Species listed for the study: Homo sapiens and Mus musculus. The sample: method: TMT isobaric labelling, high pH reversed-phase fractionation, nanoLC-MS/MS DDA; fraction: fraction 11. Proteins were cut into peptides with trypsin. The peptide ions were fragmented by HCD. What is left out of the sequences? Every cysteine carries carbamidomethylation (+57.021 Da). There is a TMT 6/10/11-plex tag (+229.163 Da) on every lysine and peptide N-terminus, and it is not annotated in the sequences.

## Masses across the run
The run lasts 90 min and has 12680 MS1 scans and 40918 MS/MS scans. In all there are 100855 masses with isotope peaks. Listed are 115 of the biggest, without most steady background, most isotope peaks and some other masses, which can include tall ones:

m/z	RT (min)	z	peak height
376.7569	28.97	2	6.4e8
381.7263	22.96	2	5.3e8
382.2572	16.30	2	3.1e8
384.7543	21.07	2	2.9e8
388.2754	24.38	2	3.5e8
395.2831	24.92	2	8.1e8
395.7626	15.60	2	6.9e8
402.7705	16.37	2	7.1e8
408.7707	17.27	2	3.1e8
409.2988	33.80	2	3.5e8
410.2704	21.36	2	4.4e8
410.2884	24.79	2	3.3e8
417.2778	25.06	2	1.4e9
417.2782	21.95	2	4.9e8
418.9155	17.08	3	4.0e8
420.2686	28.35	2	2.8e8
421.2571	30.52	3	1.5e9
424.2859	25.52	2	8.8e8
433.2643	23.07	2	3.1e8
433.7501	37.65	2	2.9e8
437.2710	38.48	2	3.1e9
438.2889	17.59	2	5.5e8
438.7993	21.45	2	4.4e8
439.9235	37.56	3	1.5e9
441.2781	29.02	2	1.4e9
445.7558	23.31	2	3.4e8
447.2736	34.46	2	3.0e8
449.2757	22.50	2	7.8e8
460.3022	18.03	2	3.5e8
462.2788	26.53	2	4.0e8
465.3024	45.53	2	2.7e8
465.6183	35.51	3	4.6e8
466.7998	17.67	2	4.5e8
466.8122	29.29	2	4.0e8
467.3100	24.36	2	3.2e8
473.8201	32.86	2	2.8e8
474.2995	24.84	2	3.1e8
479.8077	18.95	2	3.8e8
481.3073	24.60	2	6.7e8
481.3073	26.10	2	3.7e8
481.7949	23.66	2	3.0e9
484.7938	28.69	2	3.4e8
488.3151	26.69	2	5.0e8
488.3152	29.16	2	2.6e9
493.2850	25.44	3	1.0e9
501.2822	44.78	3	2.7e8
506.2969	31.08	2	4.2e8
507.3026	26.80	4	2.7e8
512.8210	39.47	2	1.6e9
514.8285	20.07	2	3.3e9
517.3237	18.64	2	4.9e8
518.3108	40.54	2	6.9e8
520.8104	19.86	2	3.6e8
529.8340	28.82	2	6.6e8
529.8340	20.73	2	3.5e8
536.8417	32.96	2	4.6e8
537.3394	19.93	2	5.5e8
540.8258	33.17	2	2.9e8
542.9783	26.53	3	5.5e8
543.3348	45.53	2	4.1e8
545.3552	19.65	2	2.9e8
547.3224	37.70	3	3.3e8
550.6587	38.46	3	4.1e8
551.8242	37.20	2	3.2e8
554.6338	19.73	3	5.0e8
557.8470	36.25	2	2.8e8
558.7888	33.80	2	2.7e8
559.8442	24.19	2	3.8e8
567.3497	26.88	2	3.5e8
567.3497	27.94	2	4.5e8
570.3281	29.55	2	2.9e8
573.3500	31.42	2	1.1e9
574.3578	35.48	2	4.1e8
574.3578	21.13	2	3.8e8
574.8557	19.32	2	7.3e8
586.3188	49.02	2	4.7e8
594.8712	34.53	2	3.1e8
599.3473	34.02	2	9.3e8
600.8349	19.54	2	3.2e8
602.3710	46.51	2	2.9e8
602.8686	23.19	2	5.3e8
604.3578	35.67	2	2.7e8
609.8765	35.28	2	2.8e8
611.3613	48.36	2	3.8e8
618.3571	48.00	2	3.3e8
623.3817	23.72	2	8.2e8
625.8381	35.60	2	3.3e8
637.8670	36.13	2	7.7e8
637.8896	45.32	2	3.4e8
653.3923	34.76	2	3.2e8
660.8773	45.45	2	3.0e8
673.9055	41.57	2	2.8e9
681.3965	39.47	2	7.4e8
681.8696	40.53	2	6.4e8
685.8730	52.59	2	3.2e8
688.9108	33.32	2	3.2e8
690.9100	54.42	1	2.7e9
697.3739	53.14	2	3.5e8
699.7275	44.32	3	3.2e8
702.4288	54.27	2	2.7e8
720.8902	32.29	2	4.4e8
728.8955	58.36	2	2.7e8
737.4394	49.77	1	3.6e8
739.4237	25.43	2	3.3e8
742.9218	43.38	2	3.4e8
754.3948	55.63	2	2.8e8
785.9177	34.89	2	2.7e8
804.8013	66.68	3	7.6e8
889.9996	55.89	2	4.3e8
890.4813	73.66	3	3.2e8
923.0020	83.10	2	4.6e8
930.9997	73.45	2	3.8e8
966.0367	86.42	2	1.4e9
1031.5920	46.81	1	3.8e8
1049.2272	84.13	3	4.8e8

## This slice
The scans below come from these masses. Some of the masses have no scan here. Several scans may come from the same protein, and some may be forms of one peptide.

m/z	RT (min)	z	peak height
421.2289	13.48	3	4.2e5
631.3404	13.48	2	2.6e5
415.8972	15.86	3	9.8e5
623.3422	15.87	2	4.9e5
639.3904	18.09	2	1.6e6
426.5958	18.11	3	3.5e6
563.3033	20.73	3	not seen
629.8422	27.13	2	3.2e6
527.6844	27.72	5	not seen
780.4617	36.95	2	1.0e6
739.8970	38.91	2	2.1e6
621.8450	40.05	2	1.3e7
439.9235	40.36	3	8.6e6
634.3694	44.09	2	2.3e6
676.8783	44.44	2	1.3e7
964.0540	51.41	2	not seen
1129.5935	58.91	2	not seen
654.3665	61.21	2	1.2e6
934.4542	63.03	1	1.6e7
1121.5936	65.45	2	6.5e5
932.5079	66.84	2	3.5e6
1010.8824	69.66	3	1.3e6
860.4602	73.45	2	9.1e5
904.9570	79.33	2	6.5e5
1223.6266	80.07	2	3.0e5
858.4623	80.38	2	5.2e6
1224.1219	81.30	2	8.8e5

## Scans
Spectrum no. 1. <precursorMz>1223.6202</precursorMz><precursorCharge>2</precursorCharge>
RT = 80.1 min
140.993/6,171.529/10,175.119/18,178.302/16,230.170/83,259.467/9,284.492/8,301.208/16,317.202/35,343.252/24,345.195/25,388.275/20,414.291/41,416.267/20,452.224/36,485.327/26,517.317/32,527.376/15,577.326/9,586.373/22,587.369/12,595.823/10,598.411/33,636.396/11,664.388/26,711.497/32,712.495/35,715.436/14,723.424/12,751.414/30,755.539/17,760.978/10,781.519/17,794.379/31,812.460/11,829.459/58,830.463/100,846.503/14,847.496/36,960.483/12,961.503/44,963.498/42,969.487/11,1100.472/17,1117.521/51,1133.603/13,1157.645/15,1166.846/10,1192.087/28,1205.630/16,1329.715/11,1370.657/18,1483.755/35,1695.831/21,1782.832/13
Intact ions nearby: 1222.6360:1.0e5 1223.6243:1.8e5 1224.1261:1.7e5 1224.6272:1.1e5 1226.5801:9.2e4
Likeliest peptide: SVTFSPDLGPVPPEGLGDYNR
Certainty: 90%
Lower-ranked matches: none
From: Calmodulin-regulated spectrin-associated protein 3 (Camsap3, Q80VC9)
Peak annotations: 830.463 b6-H2O+ | 230.170 intact tag | 1117.521 y10+ | 963.498 b7+ | 452.224 y3+ | 317.202 b1+ | 1483.755 y14+ | 517.317 b3+ | 794.379 y7+ | 751.414 b5+ | 664.388 b4+ | 1695.831 y16+ | 388.275 a2+ | 416.267 b2+ | 175.119 y1+ | 1370.657 y13+ | 1782.832 y17+ | 1133.603 b9+ | 723.424 a5+ | 1329.715 b11+

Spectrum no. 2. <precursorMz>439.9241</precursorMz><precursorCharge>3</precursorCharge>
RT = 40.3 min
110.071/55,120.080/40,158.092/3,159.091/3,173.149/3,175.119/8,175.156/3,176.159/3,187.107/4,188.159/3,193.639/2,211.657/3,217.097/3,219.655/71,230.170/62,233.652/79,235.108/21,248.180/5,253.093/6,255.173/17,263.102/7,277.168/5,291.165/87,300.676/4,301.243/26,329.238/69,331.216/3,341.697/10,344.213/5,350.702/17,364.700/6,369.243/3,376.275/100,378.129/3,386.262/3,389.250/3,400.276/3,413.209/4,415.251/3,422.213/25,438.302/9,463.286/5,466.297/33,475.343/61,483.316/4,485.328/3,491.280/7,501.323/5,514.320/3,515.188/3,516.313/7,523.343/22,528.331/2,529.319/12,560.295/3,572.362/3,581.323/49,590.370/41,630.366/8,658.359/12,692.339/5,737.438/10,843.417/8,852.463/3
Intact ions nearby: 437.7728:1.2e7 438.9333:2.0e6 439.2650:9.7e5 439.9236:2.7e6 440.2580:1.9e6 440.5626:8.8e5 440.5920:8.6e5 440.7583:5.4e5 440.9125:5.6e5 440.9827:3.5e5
Likeliest peptide: VHDFDVK
Certainty: 99%
Lower-ranked matches: none
From: RNA polymerase-associated protein RTF1 homolog (Rtf1, A2AQ19)
Peak annotations: 376.275 y1+ | 291.165 b3++ | 233.652 b2++ | 329.238 b1+ | 230.170 intact tag | 475.343 y2+ | 110.071 Imm-H | 581.323 b3+ | 590.370 y3+ | 120.080 Imm-F | 466.297 b2+ | 301.243 a1+ | 422.213 b5++ | 235.108 int(DF-CO) | 737.438 y4+ | 438.302 a2+ | 843.417 b5+ | 263.102 int(DF) | 253.093 int(HD) | 364.700 b4++ | 413.209 b5-H2O++ | 515.188 int(HDFD) | 378.129 int(DFD) | 852.463 y5+ | 572.362 y3-H2O+

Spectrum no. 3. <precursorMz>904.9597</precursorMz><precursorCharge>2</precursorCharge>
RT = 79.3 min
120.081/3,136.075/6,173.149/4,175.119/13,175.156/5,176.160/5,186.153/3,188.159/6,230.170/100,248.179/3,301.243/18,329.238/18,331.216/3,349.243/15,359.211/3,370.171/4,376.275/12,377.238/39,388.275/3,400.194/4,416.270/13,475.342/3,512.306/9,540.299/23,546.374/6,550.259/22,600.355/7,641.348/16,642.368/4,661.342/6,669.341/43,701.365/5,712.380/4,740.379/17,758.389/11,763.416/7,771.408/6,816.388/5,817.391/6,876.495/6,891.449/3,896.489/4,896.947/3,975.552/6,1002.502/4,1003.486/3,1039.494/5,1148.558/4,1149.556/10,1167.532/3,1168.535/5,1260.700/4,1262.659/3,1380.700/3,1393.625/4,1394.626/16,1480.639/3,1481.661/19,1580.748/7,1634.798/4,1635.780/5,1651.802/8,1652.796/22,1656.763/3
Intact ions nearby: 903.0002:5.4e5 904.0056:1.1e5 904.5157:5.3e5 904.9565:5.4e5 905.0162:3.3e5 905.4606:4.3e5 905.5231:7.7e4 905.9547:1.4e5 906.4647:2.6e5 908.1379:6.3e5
Likeliest peptide: VSPEEFTEIMNQR
Certainty: 99%
Lower-ranked matches: none
From: Hydroxymethylglutaryl-CoA synthase, mitochondrial (HMGCS2, P54868, Homo sapiens)
Peak annotations: 230.170 intact tag | 329.238 b1+ | 301.243 a1+ | 416.270 b2+ | 175.119 y1+ | 1149.556 y9-H2O+ | 661.342 y5+ | 771.408 b5+ | 1168.535 y9+ isotope | 1148.558 b8+ | 1393.625 y11+ | 400.194 y3-NH3+ | 642.368 b4+ | 1634.798 b12+ | 1167.532 y9+ | 388.275 a2+ | 120.081 Imm-F | 891.449 y7+

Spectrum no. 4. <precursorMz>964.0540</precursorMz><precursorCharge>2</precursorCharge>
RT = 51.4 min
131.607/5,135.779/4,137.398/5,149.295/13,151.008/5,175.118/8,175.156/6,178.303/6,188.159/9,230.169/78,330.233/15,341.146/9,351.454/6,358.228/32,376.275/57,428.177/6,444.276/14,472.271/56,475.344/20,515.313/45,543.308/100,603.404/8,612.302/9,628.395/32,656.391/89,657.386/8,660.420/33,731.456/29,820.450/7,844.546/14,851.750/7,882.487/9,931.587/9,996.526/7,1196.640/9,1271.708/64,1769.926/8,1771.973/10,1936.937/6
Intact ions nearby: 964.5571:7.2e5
Likeliest peptide: QNALPENSLAGQVK
Certainty: 99%
Lower-ranked matches: none
From: T-complex protein 11-like protein 2 (Tcp11l2, Q8K1H7)
Peak annotations: 543.308 b3+ | 656.391 b4+ | 230.169 intact tag | 1271.708 y10+ | 376.275 y1+ | 472.271 b2+ | 515.313 a3+ | 660.420 y4+ | 628.395 a4+ | 358.228 b1+ | 731.456 y5+ | 475.344 y2+ | 330.233 a1+ | 444.276 a2+ | 844.546 y6+ | 341.146 int(PEN) | 882.487 b6+ | 612.302 int(PENSLA) | 1196.640 b9+ | 931.587 y7+ | 603.404 y3+ | 996.526 b7+ | 428.177 int(PENS)

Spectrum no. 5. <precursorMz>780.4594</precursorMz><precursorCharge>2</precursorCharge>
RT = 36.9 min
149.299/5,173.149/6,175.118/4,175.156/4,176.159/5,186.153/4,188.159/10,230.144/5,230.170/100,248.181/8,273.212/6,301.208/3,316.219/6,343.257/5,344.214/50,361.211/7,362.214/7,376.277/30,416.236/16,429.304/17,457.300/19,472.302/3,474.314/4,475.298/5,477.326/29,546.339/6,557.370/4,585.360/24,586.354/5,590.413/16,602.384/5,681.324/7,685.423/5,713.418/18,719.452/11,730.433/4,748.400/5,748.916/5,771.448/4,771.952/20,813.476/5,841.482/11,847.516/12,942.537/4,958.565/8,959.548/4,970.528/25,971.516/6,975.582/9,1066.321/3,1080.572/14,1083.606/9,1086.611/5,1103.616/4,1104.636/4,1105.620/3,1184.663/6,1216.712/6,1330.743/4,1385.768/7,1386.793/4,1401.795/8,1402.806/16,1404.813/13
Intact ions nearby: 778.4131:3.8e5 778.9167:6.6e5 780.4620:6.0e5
Likeliest peptide: NLQQQEITK
Certainty: 99%
Lower-ranked matches: none
From: Isoform 3 of Kinesin-like protein KIF1B (Kif1b, Q60575-3) (or a close relative)
Peak annotations: 230.170 intact tag | 344.214 b1+ | 376.277 y1+ | 477.326 y2+ | 970.528 b6+ | 585.360 b3+ | 771.952 precursor-NH3++ | 457.300 b2+ | 713.418 b4+ | 429.304 a2+ | 590.413 y3+ | 847.516 y5+ | 841.482 b5+ | 719.452 y4+ | 1083.606 b7+ | 975.582 y6+ | 958.565 y6-NH3+ | 1216.712 y8+ | 316.219 a1+ | 1184.663 b8+ | 1086.611 y7-NH3+ | 685.423 a4+ | 771.448 precursor-H2O++ | 557.370 a3+ | 1103.616 y7+

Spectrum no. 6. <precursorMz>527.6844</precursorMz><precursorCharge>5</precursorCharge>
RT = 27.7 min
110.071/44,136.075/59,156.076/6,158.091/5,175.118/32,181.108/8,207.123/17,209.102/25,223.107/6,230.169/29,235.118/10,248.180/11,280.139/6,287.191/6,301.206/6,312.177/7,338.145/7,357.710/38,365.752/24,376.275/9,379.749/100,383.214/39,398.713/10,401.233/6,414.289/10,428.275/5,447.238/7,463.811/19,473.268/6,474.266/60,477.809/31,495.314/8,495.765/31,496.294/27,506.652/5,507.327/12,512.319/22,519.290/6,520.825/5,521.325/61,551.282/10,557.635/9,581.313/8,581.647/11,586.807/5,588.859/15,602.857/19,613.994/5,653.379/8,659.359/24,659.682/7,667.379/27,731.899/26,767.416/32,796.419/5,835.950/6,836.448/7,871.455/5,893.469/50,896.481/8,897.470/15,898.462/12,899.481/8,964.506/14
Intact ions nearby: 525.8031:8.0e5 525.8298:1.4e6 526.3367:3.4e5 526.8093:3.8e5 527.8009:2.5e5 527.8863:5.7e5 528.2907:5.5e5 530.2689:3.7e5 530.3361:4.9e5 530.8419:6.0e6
Likeliest peptide: GNKPVSYEEAHAPHYIAHR
Certainty: 99%
Lower-ranked matches: none
From: Small ribosomal subunit protein uS3m (Mrps24, Q9CQV5)
Peak annotations: 379.749 b3++ | 521.325 b6++ | 136.075 Imm-Y | 893.469 y7+ | 110.071 Imm-H | 383.214 y3+ | 175.118 y1+ | 767.416 b10++ | 477.809 b5++ | 230.169 intact tag | 496.294 y4+ | 667.379 b8++ | 731.899 b9++ | 209.102 int(AH) | 659.359 y5+ | 512.319 b6-H2O++ | 602.857 b7++ | 207.123 int(PH-CO) | 964.506 y8+ | 581.647 b12+++ isotope | 551.282 y9++ | 235.118 int(PH) | 398.713 y6++ | 557.635 b11+++ | 581.313 b12+++ | 181.108 int(AH-CO) | 338.145 int(EAH) | 836.448 b11++ isotope | 312.177 y2+ | 447.238 y7++ | 401.233 b2+ | 287.191 b1+ | 835.950 b11++ | 280.139 int(AHA) | 586.807 y10++ | 158.091 y1-NH3+ | 428.275 b4++ | 796.419 y6+

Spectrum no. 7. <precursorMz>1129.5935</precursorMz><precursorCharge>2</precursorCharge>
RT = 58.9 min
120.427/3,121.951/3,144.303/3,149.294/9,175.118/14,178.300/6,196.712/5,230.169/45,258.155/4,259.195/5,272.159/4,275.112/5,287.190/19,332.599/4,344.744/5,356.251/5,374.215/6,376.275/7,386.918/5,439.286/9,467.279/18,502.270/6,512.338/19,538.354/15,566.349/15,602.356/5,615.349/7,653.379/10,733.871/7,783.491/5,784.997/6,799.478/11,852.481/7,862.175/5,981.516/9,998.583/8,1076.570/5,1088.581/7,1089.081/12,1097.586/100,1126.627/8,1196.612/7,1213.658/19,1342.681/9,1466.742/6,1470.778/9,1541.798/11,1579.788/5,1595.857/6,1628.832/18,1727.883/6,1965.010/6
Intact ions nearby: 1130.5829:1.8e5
Likeliest peptide: GPM(+15.99)VSAQESQAQAILQQAR
Certainty: 99%
Lower-ranked matches: none
From: Collagen alpha-1(V) chain (Col5a1, O88207)
Peak annotations: 1097.586 precursor-CH4SO++ | 230.169 intact tag | 287.190 b1+ | 1213.658 y11+ | 1628.832 y15+ | 467.279 b3-CH4SO+ | 566.349 b4-CH4SO+ | 175.118 y1+ | 799.478 y7+ | 1541.798 y14+ | 653.379 b5-CH4SO+ | 981.516 b8-CH4SO+ | 1342.681 y12+ | 1470.778 y13+ | 1126.627 y10+ | 998.583 y9+ | 1196.612 b10-CH4SO+ | 615.349 y5+ | 1466.742 b13-CH4SO+ | 1727.883 y16+ | 502.270 y4+ | 374.215 y3+ | 356.251 a2+ | 259.195 a1+

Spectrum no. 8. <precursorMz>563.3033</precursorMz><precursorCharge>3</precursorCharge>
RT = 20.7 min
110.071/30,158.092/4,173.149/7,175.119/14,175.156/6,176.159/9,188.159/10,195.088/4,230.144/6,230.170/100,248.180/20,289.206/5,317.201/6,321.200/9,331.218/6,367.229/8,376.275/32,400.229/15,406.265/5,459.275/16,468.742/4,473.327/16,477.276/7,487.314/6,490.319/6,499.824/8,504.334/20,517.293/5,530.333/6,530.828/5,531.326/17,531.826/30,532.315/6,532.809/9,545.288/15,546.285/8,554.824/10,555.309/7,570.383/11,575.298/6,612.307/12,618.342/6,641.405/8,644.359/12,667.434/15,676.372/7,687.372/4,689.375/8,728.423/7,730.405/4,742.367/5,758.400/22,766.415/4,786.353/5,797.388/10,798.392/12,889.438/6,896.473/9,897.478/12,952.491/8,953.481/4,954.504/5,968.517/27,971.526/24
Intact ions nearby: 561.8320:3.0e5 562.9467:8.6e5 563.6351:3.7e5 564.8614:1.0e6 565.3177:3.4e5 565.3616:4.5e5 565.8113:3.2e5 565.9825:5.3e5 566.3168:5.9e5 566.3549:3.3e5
Likeliest peptide: SGGGGVNMASHQK
Certainty: 99%
Lower-ranked matches: none
From: Gamma-adducin (Add3, Q9QYB5)
Peak annotations: 230.170 intact tag | 376.275 y1+ | 110.071 Imm-H | 758.400 b7+ | 504.334 y2+ | 400.229 y5++ | 545.288 b5+ | 644.359 b6+ | 321.200 y3++ | 728.423 y4+ | 487.314 y2-NH3+ | 317.201 b1+ | 889.438 b8+ | 289.206 a1+ | 517.293 a5+ | 730.405 a7+

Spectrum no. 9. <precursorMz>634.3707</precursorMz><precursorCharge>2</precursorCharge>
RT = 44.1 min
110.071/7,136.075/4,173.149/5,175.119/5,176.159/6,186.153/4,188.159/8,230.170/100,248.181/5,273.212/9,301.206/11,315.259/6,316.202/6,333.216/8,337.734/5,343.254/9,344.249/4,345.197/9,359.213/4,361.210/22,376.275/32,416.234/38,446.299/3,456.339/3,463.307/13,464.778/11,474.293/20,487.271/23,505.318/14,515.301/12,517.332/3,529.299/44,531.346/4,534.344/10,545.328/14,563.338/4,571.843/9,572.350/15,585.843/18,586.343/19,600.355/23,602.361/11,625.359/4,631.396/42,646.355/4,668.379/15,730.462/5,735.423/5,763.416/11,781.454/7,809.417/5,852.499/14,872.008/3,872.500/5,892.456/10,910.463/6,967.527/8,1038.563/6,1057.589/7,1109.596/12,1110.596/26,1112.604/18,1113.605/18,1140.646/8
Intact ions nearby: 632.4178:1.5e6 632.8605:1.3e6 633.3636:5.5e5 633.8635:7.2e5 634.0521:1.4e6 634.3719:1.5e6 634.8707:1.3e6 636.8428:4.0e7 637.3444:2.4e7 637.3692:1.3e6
Likeliest peptide: ADALYEK
Certainty: 99%
Lower-ranked matches: none
From: Nitric oxide-associated protein 1 (Noa1, Q9JJG9)
Peak annotations: 230.170 intact tag | 416.234 b2+ | 376.275 y1+ | 600.355 b4+ | 487.271 b3+ | 668.379 y3+ | 505.318 y2+ | 852.499 y5+ | 301.206 b1+ | 763.416 b5+ | 892.456 b6+ | 273.212 a1+ | 967.527 y6+ | 781.454 y4+ | 735.423 a5+ | 625.359 precursor-H2O++ | 136.075 Imm-Y

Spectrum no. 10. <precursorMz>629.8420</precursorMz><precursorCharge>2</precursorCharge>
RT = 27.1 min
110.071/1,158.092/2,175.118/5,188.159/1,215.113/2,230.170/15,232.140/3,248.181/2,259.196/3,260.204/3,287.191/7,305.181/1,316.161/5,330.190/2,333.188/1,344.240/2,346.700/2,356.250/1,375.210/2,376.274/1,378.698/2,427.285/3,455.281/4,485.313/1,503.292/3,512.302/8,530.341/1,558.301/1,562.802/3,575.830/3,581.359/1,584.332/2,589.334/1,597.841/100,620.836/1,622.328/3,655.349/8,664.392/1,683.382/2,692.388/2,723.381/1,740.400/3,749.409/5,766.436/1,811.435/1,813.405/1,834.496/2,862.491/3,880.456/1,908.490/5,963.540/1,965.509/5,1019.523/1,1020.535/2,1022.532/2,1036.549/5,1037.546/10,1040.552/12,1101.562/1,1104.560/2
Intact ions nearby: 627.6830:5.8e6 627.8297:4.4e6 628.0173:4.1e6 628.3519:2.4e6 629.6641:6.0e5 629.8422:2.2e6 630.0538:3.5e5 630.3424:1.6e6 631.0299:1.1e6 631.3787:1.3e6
Likeliest peptide: GPAGPM(+15.99)GLTGR
Certainty: 98%
Lower-ranked matches: none
From: Collagen alpha-1(V) chain (Col5a1, O88207)
Peak annotations: 597.841 precursor-CH4SO++ | 230.170 intact tag | 512.302 b4+ | 287.191 b1+ | 908.490 b8-H2O+ | 749.409 b7-CH4SO+ | 316.161 y3-NH3+ | 175.118 y1+ | 455.281 b3+ | 427.285 a3+ | 503.292 y5+ | 862.491 b8-CH4SO+ | 740.400 y8-CH4SO+ | 259.196 a1+ | 232.140 y2+ | 158.092 y1-NH3+ | 683.382 y7-CH4SO+ | 215.113 y2-NH3+ | 692.388 b6-CH4SO+ | 811.435 y9-CH4SO+ | 356.250 a2+ | 813.405 b7+ | 333.188 y3+ | 963.540 b9-CH4SO+ | 620.836 precursor-H2O++

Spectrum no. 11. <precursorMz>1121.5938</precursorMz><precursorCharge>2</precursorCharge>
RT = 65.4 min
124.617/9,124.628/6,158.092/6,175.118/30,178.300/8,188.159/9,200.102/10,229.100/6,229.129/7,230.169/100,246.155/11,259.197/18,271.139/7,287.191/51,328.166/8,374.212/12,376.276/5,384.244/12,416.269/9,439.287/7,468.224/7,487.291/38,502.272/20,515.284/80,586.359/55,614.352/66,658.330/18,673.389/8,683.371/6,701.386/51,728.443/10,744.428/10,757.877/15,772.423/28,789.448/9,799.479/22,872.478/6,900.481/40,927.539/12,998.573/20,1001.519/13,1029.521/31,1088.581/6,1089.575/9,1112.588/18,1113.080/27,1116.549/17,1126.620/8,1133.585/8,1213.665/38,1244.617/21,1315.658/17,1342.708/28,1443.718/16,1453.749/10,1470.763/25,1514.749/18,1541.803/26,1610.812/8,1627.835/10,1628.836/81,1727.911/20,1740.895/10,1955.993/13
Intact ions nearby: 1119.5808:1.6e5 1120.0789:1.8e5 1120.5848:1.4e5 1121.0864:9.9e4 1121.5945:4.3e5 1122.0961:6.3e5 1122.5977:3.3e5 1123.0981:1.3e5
Against scan 7, this peptide measures about 16.00 Da lighter. Recurring here: scan 7's y9+, y10+, y11+, y12+, y13+, y14+, y15+ and y16+.
Likeliest peptide: GPMVSAQESQAQAILQQAR
Certainty: 99%
Lower-ranked matches: none
From: Collagen alpha-1(V) chain (Col5a1, O88207)
Peak annotations: 230.169 intact tag | 1628.836 y15+ | 515.284 b3+ | 614.352 b4+ | 586.359 a4+ | 701.386 b5+ | 287.191 b1+ | 900.481 b7+ | 487.291 a3+ | 1213.665 y11+ | 1029.521 b8+ | 175.118 y1+ | 772.423 b6+ | 1342.708 y12+ | 1113.080 precursor-NH3++ | 1541.803 y14+ | 1470.763 y13+ | 799.479 y7+ | 1244.617 b10+ | 502.272 y4+ | 998.573 y9+ | 1727.911 y16+ | 1112.588 precursor-H2O++ | 259.197 a1+ | 1514.749 b13+ | 1315.658 b11+ | 1116.549 b9+ | 1443.718 b12+ | 1955.993 y18+ | 927.539 y8+ | 384.244 b2+ | 374.212 y3+ | 246.155 y2+ | 728.443 y6+ | 1740.895 b15+ | 744.428 a6+ | 200.102 int(AQ) | 1453.749 y13-NH3+ | 1627.835 b14+ | 1610.812 b14-NH3+ | 673.389 a5+ | 1126.620 y10+ | 328.166 int(PMV) | 271.139 int(AQA) | 229.129 y2-NH3+ | 158.092 y1-NH3+ | 229.100 int(PM) | 683.371 b5-H2O+

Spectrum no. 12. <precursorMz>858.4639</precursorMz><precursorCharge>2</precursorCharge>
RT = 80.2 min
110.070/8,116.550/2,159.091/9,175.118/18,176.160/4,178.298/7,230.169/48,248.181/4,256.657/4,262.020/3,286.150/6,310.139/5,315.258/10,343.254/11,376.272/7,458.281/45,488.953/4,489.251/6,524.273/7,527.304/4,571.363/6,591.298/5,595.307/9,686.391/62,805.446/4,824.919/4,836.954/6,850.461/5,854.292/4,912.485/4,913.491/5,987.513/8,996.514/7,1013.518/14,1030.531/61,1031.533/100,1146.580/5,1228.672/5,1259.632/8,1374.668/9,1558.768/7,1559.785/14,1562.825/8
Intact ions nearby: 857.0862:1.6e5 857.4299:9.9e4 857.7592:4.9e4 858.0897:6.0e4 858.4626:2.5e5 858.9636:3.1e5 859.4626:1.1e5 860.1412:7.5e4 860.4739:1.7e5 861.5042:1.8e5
Likeliest peptide: LDIDPETITWQR
Certainty: 99%
Lower-ranked matches: none
From: C-1-tetrahydrofolate synthase, cytoplasmic (Mthfd1, Q922D8)
Peak annotations: 686.391 b4+ | 1030.531 y8+ | 230.169 intact tag | 458.281 b2+ | 175.118 y1+ | 1013.518 b7+ | 343.254 b1+ | 315.258 a1+ | 159.091 Imm-W | 286.150 y2-NH3+ | 489.251 y3+ | 571.363 b3+ | 913.491 b6+ isotope | 912.485 b6+

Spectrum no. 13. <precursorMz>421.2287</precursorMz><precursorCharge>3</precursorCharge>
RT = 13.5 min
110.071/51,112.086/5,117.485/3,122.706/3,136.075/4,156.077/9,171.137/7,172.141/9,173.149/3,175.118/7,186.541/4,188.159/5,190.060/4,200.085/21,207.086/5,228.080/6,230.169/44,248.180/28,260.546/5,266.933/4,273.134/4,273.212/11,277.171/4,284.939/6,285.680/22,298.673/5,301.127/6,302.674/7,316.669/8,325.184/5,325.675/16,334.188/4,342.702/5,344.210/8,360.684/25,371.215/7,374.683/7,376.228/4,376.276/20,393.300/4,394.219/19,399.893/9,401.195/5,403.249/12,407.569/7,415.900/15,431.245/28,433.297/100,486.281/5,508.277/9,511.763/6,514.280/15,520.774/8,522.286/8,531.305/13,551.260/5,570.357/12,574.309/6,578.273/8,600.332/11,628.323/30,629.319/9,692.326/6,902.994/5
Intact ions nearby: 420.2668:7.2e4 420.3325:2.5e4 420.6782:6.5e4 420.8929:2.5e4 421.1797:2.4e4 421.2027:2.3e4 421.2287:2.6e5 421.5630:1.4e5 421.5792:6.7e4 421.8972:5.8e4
Likeliest peptide: NSM(+15.99)NHGK
Certainty: 99%
Lower-ranked matches: none
From: Zinc finger FYVE domain-containing protein 1 (Zfyve1, Q810J8)
Peak annotations: 433.297 y2+ | 110.071 Imm-H | 230.169 intact tag | 628.323 b4-CH4SO+ | 431.245 b2+ | 285.680 y3++ | 376.276 y1+ | 514.280 b3-CH4SO+ | 403.249 a2+ | 570.357 y3+ | 399.893 precursor-CH4SO+++ | 344.210 b1+ | 578.273 b3+ | 692.326 b4+ | 342.702 y4++ | 334.188 y4-NH3++ | 277.171 y3-NH3++

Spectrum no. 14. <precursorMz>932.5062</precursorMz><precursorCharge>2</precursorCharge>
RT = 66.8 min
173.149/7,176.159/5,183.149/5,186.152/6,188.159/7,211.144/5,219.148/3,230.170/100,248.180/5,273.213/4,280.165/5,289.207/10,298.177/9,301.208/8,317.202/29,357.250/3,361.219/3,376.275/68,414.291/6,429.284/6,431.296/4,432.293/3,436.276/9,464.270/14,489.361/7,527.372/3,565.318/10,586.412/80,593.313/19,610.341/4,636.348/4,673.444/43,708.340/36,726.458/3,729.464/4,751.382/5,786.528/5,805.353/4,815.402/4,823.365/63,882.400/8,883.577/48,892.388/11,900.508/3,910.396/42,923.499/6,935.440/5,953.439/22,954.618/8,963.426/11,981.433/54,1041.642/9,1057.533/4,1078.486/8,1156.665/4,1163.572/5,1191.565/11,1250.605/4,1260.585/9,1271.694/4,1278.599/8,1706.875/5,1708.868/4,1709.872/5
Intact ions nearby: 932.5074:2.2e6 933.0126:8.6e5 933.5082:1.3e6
Likeliest peptide: SFEDDSAPLSPLK
Certainty: 99%
Lower-ranked matches: none
From: Gamma-adducin (Add3, Q9QYB5)
Peak annotations: 230.170 intact tag | 586.412 y3+ | 376.275 y1+ | 823.365 b5+ | 981.433 b7+ | 883.577 y6+ | 673.444 y4+ | 910.396 b6+ | 708.340 b4+ | 317.202 b1+ | 953.439 a7+ | 593.313 b3+ | 464.270 b2+ | 892.388 b6-H2O+ | 1191.565 b9+ | 963.426 b7-H2O+ | 565.318 a3+ | 289.207 a1+ | 1041.642 y8+ | 436.276 a2+ | 1260.585 b10-H2O+ | 298.177 int(PLS) | 882.400 a6+ | 1078.486 b8+ | 954.618 y7+ | 1278.599 b10+ | 489.361 y2+ | 923.499 precursor-H2O++ | 183.149 int(PL-CO) | 280.165 int(PLS-H2O) | 1163.572 a9+ | 786.528 y5+ | 211.144 int(PL) | 805.353 b5-H2O+ | 1156.665 y9+ | 1250.605 a10+ | 1271.694 y10+ | 636.348 y10++

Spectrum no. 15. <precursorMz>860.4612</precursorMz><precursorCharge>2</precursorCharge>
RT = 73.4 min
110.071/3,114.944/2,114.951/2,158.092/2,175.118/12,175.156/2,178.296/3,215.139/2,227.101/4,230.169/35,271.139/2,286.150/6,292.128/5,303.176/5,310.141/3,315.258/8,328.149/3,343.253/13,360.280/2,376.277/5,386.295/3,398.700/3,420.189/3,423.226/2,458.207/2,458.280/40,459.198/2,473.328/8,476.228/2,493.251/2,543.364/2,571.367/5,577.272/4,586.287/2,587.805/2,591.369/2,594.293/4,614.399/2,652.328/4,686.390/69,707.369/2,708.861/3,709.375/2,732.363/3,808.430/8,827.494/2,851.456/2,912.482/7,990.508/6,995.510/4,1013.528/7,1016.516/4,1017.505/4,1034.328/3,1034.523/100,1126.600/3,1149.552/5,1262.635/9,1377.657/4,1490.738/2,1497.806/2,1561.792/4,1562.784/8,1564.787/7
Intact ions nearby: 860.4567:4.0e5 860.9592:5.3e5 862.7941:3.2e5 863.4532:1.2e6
Against scan 12, this peptide measures about 3.99 Da heavier. Recurring here: that scan's b1+, b2+, b3+, b4+, b6+, b7+ and y1+. Moved by the same mass: scan 12's y3+ to 493.251, y8+ to 1034.523.
Likeliest peptide: LDIDPETITW(+3.99)QR
Certainty: 90%
Lower-ranked matches: none
From: C-1-tetrahydrofolate synthase, cytoplasmic (Mthfd1, Q922D8)
Peak annotations: 1034.523 y8+ | 686.390 b4+ | 458.280 b2+ | 230.169 intact tag | 343.253 b1+ | 175.118 y1+ | 1262.635 y10+ | 808.430 y6+ | 315.258 a1+ | 1013.528 b7+ | 912.482 b6+ | 286.150 y2-NH3+ | 303.176 y2+ | 1149.552 y9+ | 571.367 b3+ | 292.128 int(TW(+3.99)) | 1377.657 y11+ | 1017.505 y8-NH3+ | 577.272 y4-NH3+ | 995.510 b7-H2O+ | 227.101 int(PE) | 594.293 y4+ | 1016.516 y8-H2O+ | 310.141 int(PET-H2O) | 328.149 int(PET) | 420.189 int(TW(+3.99)Q) | 493.251 y3+ | 543.364 a3+ | 476.228 y3-NH3+ | 158.092 y1-NH3+ | 851.456 precursor-H2O++ | 215.139 int(TI)

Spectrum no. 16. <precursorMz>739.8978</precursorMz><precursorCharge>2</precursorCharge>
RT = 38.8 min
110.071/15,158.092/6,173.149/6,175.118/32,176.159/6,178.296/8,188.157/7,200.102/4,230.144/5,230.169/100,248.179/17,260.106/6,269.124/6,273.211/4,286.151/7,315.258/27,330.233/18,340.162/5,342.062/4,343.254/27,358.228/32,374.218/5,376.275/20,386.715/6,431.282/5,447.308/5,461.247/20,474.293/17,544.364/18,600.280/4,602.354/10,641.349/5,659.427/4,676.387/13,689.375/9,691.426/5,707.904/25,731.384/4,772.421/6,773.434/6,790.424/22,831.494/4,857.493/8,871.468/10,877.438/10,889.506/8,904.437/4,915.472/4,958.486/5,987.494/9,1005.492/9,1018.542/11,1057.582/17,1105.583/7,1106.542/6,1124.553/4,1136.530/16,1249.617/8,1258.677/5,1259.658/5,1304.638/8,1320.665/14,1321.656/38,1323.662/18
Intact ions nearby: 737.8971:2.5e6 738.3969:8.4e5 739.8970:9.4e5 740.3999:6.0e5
Likeliest peptide: LMQSTVESAQR
Certainty: 99%
Lower-ranked matches: none
From: C-1-tetrahydrofolate synthase, cytoplasmic (Mthfd1, Q922D8)
Peak annotations: 230.169 intact tag | 175.118 y1+ | 315.258 a1+ | 343.254 b1+ | 790.424 b5+ | 461.247 y4+ | 474.293 b2+ | 1136.530 y10+ | 1018.542 b7+ | 602.354 b3+ | 877.438 y8+ | 987.494 y9-H2O+ | 1005.492 y9+ | 689.375 b4+ | 889.506 b6+ | 286.151 y2-NH3+ | 1105.583 b8+ | 772.421 b5-H2O+ | 158.092 y1-NH3+ | 374.218 y3+ | 731.384 precursor-NH3++

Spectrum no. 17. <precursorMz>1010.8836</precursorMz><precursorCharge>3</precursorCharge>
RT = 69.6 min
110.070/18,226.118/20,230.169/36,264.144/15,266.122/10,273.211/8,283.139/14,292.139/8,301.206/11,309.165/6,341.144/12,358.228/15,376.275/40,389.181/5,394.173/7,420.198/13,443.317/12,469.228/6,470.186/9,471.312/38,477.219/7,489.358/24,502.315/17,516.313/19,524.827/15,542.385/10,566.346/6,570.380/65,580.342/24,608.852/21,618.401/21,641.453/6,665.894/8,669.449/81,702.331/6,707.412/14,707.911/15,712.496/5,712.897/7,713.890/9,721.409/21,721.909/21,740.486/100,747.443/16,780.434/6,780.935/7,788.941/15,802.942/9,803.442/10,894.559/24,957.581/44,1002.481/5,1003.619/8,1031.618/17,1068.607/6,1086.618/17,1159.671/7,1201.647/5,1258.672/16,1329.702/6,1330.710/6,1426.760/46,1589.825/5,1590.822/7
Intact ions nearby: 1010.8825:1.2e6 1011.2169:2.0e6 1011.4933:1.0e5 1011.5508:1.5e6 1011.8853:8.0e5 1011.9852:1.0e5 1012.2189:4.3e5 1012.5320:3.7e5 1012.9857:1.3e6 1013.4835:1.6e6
Likeliest peptide: AGLVVAPGHQGPQYPAGDEPLEEIK
Certainty: 99%
Lower-ranked matches: none
From: Nitric oxide-associated protein 1 (Noa1, Q9JJG9)
Peak annotations: 740.486 b6+ | 669.449 b5+ | 570.380 b4+ | 1426.760 y11+ | 957.581 y6+ | 376.275 y1+ | 471.312 b3+ | 230.169 intact tag | 894.559 b8+ | 489.358 y2+ | 580.342 b10++ | 608.852 b11++ | 618.401 y3+ | 721.909 b13++ isotope | 721.409 b13++ | 226.118 int(PQ) | 516.313 b9++ | 110.070 Imm-H | 1031.618 b9+ | 1086.618 y7+ | 1258.672 y9+ | 747.443 y4+ | 358.228 b2+ | 283.139 int(QGP) | 420.198 int(PGHQ) | 443.317 a3+ | 341.144 int(PAGD) | 301.206 b1+ | 803.442 b14++ isotope | 542.385 a4+ | 266.122 int(HQ) | 802.942 b14++ | 713.890 y11++ | 470.186 int(PAGDE) | 292.139 int(PGH) | 273.211 a1+ | 1003.619 a9+ | 1159.671 b10+ | 712.897 b13-NH3++ | 477.219 int(PGHQG) | 1590.822 y12+ isotope | 1068.607 y7-H2O+ | 1330.710 y10+ isotope | 1329.702 y10+ | 641.453 a5+ | 469.228 int(EPLE) | 1201.647 y8+ | 389.181 int(PQY) | 1589.825 y12+

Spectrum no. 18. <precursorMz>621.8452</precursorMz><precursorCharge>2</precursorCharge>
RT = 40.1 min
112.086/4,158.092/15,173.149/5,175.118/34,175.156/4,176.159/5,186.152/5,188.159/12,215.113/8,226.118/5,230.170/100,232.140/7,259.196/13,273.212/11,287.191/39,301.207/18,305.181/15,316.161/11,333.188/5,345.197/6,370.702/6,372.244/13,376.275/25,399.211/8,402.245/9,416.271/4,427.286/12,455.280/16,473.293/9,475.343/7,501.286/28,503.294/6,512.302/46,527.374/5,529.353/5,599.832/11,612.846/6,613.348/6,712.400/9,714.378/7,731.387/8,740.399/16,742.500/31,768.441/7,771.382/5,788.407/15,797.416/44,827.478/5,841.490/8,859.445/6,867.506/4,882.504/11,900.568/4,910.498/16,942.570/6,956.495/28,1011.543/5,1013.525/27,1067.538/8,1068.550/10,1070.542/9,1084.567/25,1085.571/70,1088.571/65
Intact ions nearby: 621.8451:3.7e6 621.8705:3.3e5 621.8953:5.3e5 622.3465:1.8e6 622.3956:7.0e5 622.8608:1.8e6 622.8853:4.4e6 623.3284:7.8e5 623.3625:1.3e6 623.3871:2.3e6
Relative to scan 10, the neutral mass is about 15.99 Da lighter. The peaks in common include scan 10's b1+, b3+, b4+, y1+, y2+, y3+ and y5+. Shifted by that mass: scan 10's b7+ to 797.416.
Likeliest peptide: GPAGPMGLTGR
Certainty: 99%
Lower-ranked matches: none
From: Collagen alpha-1(V) chain (Col5a1, O88207)
Peak annotations: 230.170 intact tag | 512.302 b4+ | 797.416 b7+ | 287.191 b1+ | 175.118 y1+ | 956.495 y10+ | 910.498 b8+ | 740.399 b6+ | 455.280 b3+ | 158.092 y1-NH3+ | 788.407 y8+ | 259.196 a1+ | 427.286 a3+ | 316.161 y3-NH3+ | 882.504 a8+ | 712.400 a6+ | 731.387 y7+ | 215.113 y2-NH3+ | 232.140 y2+ | 503.294 y5+ | 859.445 y9+ | 226.118 int(PAG) | 771.382 y8-NH3+ | 333.188 y3+ | 1011.543 b9+ | 112.086 Imm-R-NH3

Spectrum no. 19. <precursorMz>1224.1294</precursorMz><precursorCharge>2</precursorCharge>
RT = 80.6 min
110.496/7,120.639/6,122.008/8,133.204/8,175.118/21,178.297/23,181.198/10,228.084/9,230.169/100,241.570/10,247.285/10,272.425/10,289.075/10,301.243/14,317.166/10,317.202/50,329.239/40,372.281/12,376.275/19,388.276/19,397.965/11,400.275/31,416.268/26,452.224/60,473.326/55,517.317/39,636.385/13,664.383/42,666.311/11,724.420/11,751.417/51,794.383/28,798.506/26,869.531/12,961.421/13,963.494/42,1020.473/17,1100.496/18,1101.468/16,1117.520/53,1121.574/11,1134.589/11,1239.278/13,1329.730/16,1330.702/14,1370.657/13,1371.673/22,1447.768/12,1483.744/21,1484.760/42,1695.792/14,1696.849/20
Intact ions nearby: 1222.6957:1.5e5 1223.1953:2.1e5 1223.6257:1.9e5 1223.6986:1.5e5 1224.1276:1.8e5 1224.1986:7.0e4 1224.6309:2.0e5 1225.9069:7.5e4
Likeliest peptide: SVTFSPDLGPVPPEGLGDYNR with an M+1 precursor
Certainty: 99%
Lower-ranked matches: none
From: Calmodulin-regulated spectrin-associated protein 3 (Camsap3, Q80VC9)
Peak annotations: 230.169 intact tag | 452.224 y3+ | 1117.520 y10+ | 751.417 b5+ | 317.202 b1+ | 963.494 b7+ | 664.383 b4+ | 517.317 b3+ | 794.383 y7+ | 416.268 b2+ | 1483.744 y14+ | 175.118 y1+ | 388.276 a2+ | 1100.496 y10-NH3+ | 1020.473 y9+ | 1329.730 b11+ | 1370.657 y13+ | 636.385 a4+

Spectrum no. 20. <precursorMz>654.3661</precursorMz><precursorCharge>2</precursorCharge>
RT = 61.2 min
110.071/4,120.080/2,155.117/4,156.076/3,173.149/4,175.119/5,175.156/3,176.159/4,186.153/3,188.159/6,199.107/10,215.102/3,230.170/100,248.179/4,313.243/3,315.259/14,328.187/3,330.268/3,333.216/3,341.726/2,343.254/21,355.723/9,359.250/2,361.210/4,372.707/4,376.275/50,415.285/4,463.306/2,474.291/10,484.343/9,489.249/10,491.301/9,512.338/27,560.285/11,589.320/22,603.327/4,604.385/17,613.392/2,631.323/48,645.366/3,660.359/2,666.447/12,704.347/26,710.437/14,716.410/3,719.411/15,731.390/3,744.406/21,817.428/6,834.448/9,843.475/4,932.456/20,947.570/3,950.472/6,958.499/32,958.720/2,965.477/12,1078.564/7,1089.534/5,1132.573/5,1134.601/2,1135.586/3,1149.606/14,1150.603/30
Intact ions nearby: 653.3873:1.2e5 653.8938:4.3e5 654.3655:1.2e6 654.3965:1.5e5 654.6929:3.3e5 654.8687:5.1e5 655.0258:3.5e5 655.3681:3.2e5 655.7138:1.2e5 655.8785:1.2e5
Likeliest peptide: LMDDLDK
Certainty: 99%
Lower-ranked matches: none
From: Calmodulin-regulated spectrin-associated protein 3 (Camsap3, Q80VC9)
Peak annotations: 230.170 intact tag | 376.275 y1+ | 704.347 b4+ | 589.320 b3+ | 343.254 b1+ | 932.456 b6+ | 604.385 y3+ | 719.411 y4+ | 315.259 a1+ | 965.477 y6+ | 474.291 b2+ | 491.301 y2+ | 817.428 b5+ | 645.366 precursor-H2O++ | 359.250 y1-NH3+

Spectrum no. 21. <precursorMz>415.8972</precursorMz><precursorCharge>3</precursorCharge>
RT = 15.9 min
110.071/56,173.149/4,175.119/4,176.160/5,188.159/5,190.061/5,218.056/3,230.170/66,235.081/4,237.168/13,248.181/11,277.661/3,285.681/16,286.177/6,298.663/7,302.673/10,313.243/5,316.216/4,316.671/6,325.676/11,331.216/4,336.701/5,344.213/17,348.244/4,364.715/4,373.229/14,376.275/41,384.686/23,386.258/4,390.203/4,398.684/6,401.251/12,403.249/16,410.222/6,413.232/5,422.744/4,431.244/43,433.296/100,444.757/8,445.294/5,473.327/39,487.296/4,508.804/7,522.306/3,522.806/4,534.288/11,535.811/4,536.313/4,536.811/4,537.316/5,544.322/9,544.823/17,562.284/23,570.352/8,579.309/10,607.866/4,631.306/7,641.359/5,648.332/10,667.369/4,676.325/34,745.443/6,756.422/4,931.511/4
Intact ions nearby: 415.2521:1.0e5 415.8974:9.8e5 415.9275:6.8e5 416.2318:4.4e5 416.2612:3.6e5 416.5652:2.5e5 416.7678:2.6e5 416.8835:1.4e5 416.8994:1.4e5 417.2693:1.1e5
Against scan 13, the neutral mass is about 15.99 Da lighter. Shared peaks include scan 13's b1+, b2+, y1+, y2+, y3+ and y3++. Moved by the same mass: that scan's b3+ to 562.284, b4+ to 676.325.
Likeliest peptide: NSMNHGK
Certainty: 98%
Lower-ranked matches: none
From: Zinc finger FYVE domain-containing protein 1 (Zfyve1, Q810J8)
Peak annotations: 433.296 y2+ | 230.170 intact tag | 110.071 Imm-H | 431.244 b2+ | 376.275 y1+ | 676.325 b4+ | 562.284 b3+ | 344.213 b1+ | 403.249 a2+ | 285.681 y3++ | 534.288 a3+ | 648.332 a4+ | 570.352 y3+ | 398.684 b5-NH3++ | 410.222 precursor-NH3+++ | 413.232 b2-H2O+ | 316.216 a1+ | 667.369 y4-NH3+

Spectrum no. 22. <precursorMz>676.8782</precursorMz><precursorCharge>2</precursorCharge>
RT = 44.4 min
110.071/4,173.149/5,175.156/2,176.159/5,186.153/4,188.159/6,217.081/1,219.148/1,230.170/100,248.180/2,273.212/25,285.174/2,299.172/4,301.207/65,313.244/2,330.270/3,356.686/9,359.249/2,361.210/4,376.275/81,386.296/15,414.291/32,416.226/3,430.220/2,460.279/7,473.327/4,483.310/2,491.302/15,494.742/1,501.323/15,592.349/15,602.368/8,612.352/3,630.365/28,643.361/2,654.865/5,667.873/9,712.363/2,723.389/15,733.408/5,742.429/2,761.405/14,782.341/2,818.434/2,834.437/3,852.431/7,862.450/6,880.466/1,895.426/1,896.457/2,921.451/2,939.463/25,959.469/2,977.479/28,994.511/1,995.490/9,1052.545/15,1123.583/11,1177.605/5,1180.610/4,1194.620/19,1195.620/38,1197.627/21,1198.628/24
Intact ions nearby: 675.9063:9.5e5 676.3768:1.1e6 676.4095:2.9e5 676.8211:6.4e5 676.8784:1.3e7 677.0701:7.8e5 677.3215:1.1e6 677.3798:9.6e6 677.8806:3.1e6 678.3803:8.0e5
Likeliest peptide: AISEMTDK
Certainty: 99%
Lower-ranked matches: none
From: ADP-ribosylation factor 4 (Arf4, P61750)
Peak annotations: 230.170 intact tag | 376.275 y1+ | 301.207 b1+ | 414.291 b2+ | 630.365 b4+ | 977.479 b7+ | 939.463 y6+ | 273.212 a1+ | 592.349 y3+ | 723.389 y4+ | 1052.545 y7+ | 386.296 a2+ | 501.323 b3+ | 491.302 y2+ | 761.405 b5+ | 667.873 precursor-H2O++ | 602.368 a4+ | 852.431 y5+ | 862.450 b6+ | 733.408 a5+ | 473.327 a3+ | 612.352 b4-H2O+ | 959.469 b7-H2O+ | 921.451 y6-H2O+ | 483.310 b3-H2O+ | 359.249 y1-NH3+ | 217.081 int(SE)

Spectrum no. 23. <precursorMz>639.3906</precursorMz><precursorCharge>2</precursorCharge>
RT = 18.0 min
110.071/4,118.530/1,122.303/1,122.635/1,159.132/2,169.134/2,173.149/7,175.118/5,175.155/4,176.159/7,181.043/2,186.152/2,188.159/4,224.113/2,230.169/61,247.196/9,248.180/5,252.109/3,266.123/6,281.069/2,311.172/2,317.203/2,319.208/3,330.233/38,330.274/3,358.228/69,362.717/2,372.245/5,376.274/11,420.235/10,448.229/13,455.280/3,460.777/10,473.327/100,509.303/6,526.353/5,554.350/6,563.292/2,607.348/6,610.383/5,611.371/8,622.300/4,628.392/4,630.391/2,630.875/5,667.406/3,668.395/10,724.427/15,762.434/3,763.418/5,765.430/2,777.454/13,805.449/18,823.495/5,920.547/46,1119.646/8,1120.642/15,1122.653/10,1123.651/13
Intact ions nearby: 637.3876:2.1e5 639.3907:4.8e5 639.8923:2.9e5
Likeliest peptide: QPVGGHPK
Certainty: 99%
Lower-ranked matches: none
From: Intercellular adhesion molecule 1 (Icam1, P13597)
Peak annotations: 473.327 y2+ | 358.228 b1+ | 230.169 intact tag | 920.547 y7+ | 330.233 a1+ | 805.449 b6+ | 724.427 y5+ | 777.454 a6+ | 448.229 int(PVGGH) | 376.274 y1+ | 460.777 y7++ | 668.395 b5+ | 611.371 b4+ | 554.350 b3+ | 526.353 a3+ | 610.383 y3+ | 823.495 y6+ | 630.875 precursor-NH3++ | 110.071 Imm-H | 667.406 y4+ | 455.280 b2+ | 252.109 int(GGH) | 311.172 int(PVGG) | 362.717 y5++

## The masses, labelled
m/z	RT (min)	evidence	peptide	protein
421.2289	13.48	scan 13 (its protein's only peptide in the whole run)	NSM(+15.99)NHGK	Zfyve1 (rests on one peptide)
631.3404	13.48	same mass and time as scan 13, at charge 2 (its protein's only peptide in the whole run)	NSM(+15.99)NHGK	Zfyve1 (rests on one peptide)
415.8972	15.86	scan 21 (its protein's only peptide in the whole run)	NSMNHGK	Zfyve1 (rests on one peptide)
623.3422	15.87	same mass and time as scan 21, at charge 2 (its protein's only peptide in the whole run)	NSMNHGK	Zfyve1 (rests on one peptide)
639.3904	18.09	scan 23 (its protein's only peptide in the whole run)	QPVGGHPK	Icam1 (rests on one peptide)
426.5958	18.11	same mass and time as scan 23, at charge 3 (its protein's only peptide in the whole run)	QPVGGHPK	Icam1 (rests on one peptide)
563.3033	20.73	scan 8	SGGGGVNMASHQK	Add3
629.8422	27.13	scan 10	GPAGPM(+15.99)GLTGR	Col5a1
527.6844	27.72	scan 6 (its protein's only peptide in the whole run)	GNKPVSYEEAHAPHYIAHR	Mrps24 (rests on one peptide)
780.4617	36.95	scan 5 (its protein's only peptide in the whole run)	NLQQQEITK	Kif1b (or a close relative) (rests on one peptide)
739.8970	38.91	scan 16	LMQSTVESAQR	Mthfd1
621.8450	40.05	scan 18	GPAGPMGLTGR	Col5a1
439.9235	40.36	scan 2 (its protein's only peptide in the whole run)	VHDFDVK	Rtf1 (rests on one peptide)
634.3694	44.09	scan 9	ADALYEK	Noa1
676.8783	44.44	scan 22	AISEMTDK	Arf4
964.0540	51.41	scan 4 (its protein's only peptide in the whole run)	QNALPENSLAGQVK	Tcp11l2 (rests on one peptide)
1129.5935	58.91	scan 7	GPM(+15.99)VSAQESQAQAILQQAR	Col5a1
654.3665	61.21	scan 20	LMDDLDK	Camsap3
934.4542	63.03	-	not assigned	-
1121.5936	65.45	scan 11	GPMVSAQESQAQAILQQAR	Col5a1
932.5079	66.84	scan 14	SFEDDSAPLSPLK	Add3
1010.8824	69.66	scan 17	AGLVVAPGHQGPQYPAGDEPLEEIK	Noa1
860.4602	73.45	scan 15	LDIDPETITW(+3.99)QR	Mthfd1
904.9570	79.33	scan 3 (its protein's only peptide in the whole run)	VSPEEFTEIMNQR	HMGCS2 (rests on one peptide)
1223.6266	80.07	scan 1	SVTFSPDLGPVPPEGLGDYNR	Camsap3
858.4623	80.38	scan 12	LDIDPETITWQR	Mthfd1
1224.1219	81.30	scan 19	SVTFSPDLGPVPPEGLGDYNR with an M+1 precursor	Camsap3

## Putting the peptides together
- Scans 1, 19 and 20: 2 peptides of Calmodulin-regulated spectrin-associated protein 3 (Camsap3, Q80VC9). These scans cover residues 679-699 and 993-999 of its 1252 residues.
- Scans 7, 10, 11 and 18: 2 peptides of Collagen alpha-1(V) chain (Col5a1, O88207). These scans cover residues 536-554 and 559-569 of its 1838 residues.
- Scans 8 and 14: 2 peptides of Gamma-adducin (Add3, Q9QYB5). These scans cover residues 351-363 and 414-426 of its 706 residues.
- Scans 9 and 17: 2 peptides of Nitric oxide-associated protein 1 (Noa1, Q9JJG9). These scans cover residues 276-300 and 575-581 of its 693 residues.
- Scans 12, 15 and 16: 2 peptides of C-1-tetrahydrofolate synthase, cytoplasmic (Mthfd1, Q922D8). These scans cover residues 283-293 and 521-532 of its 935 residues.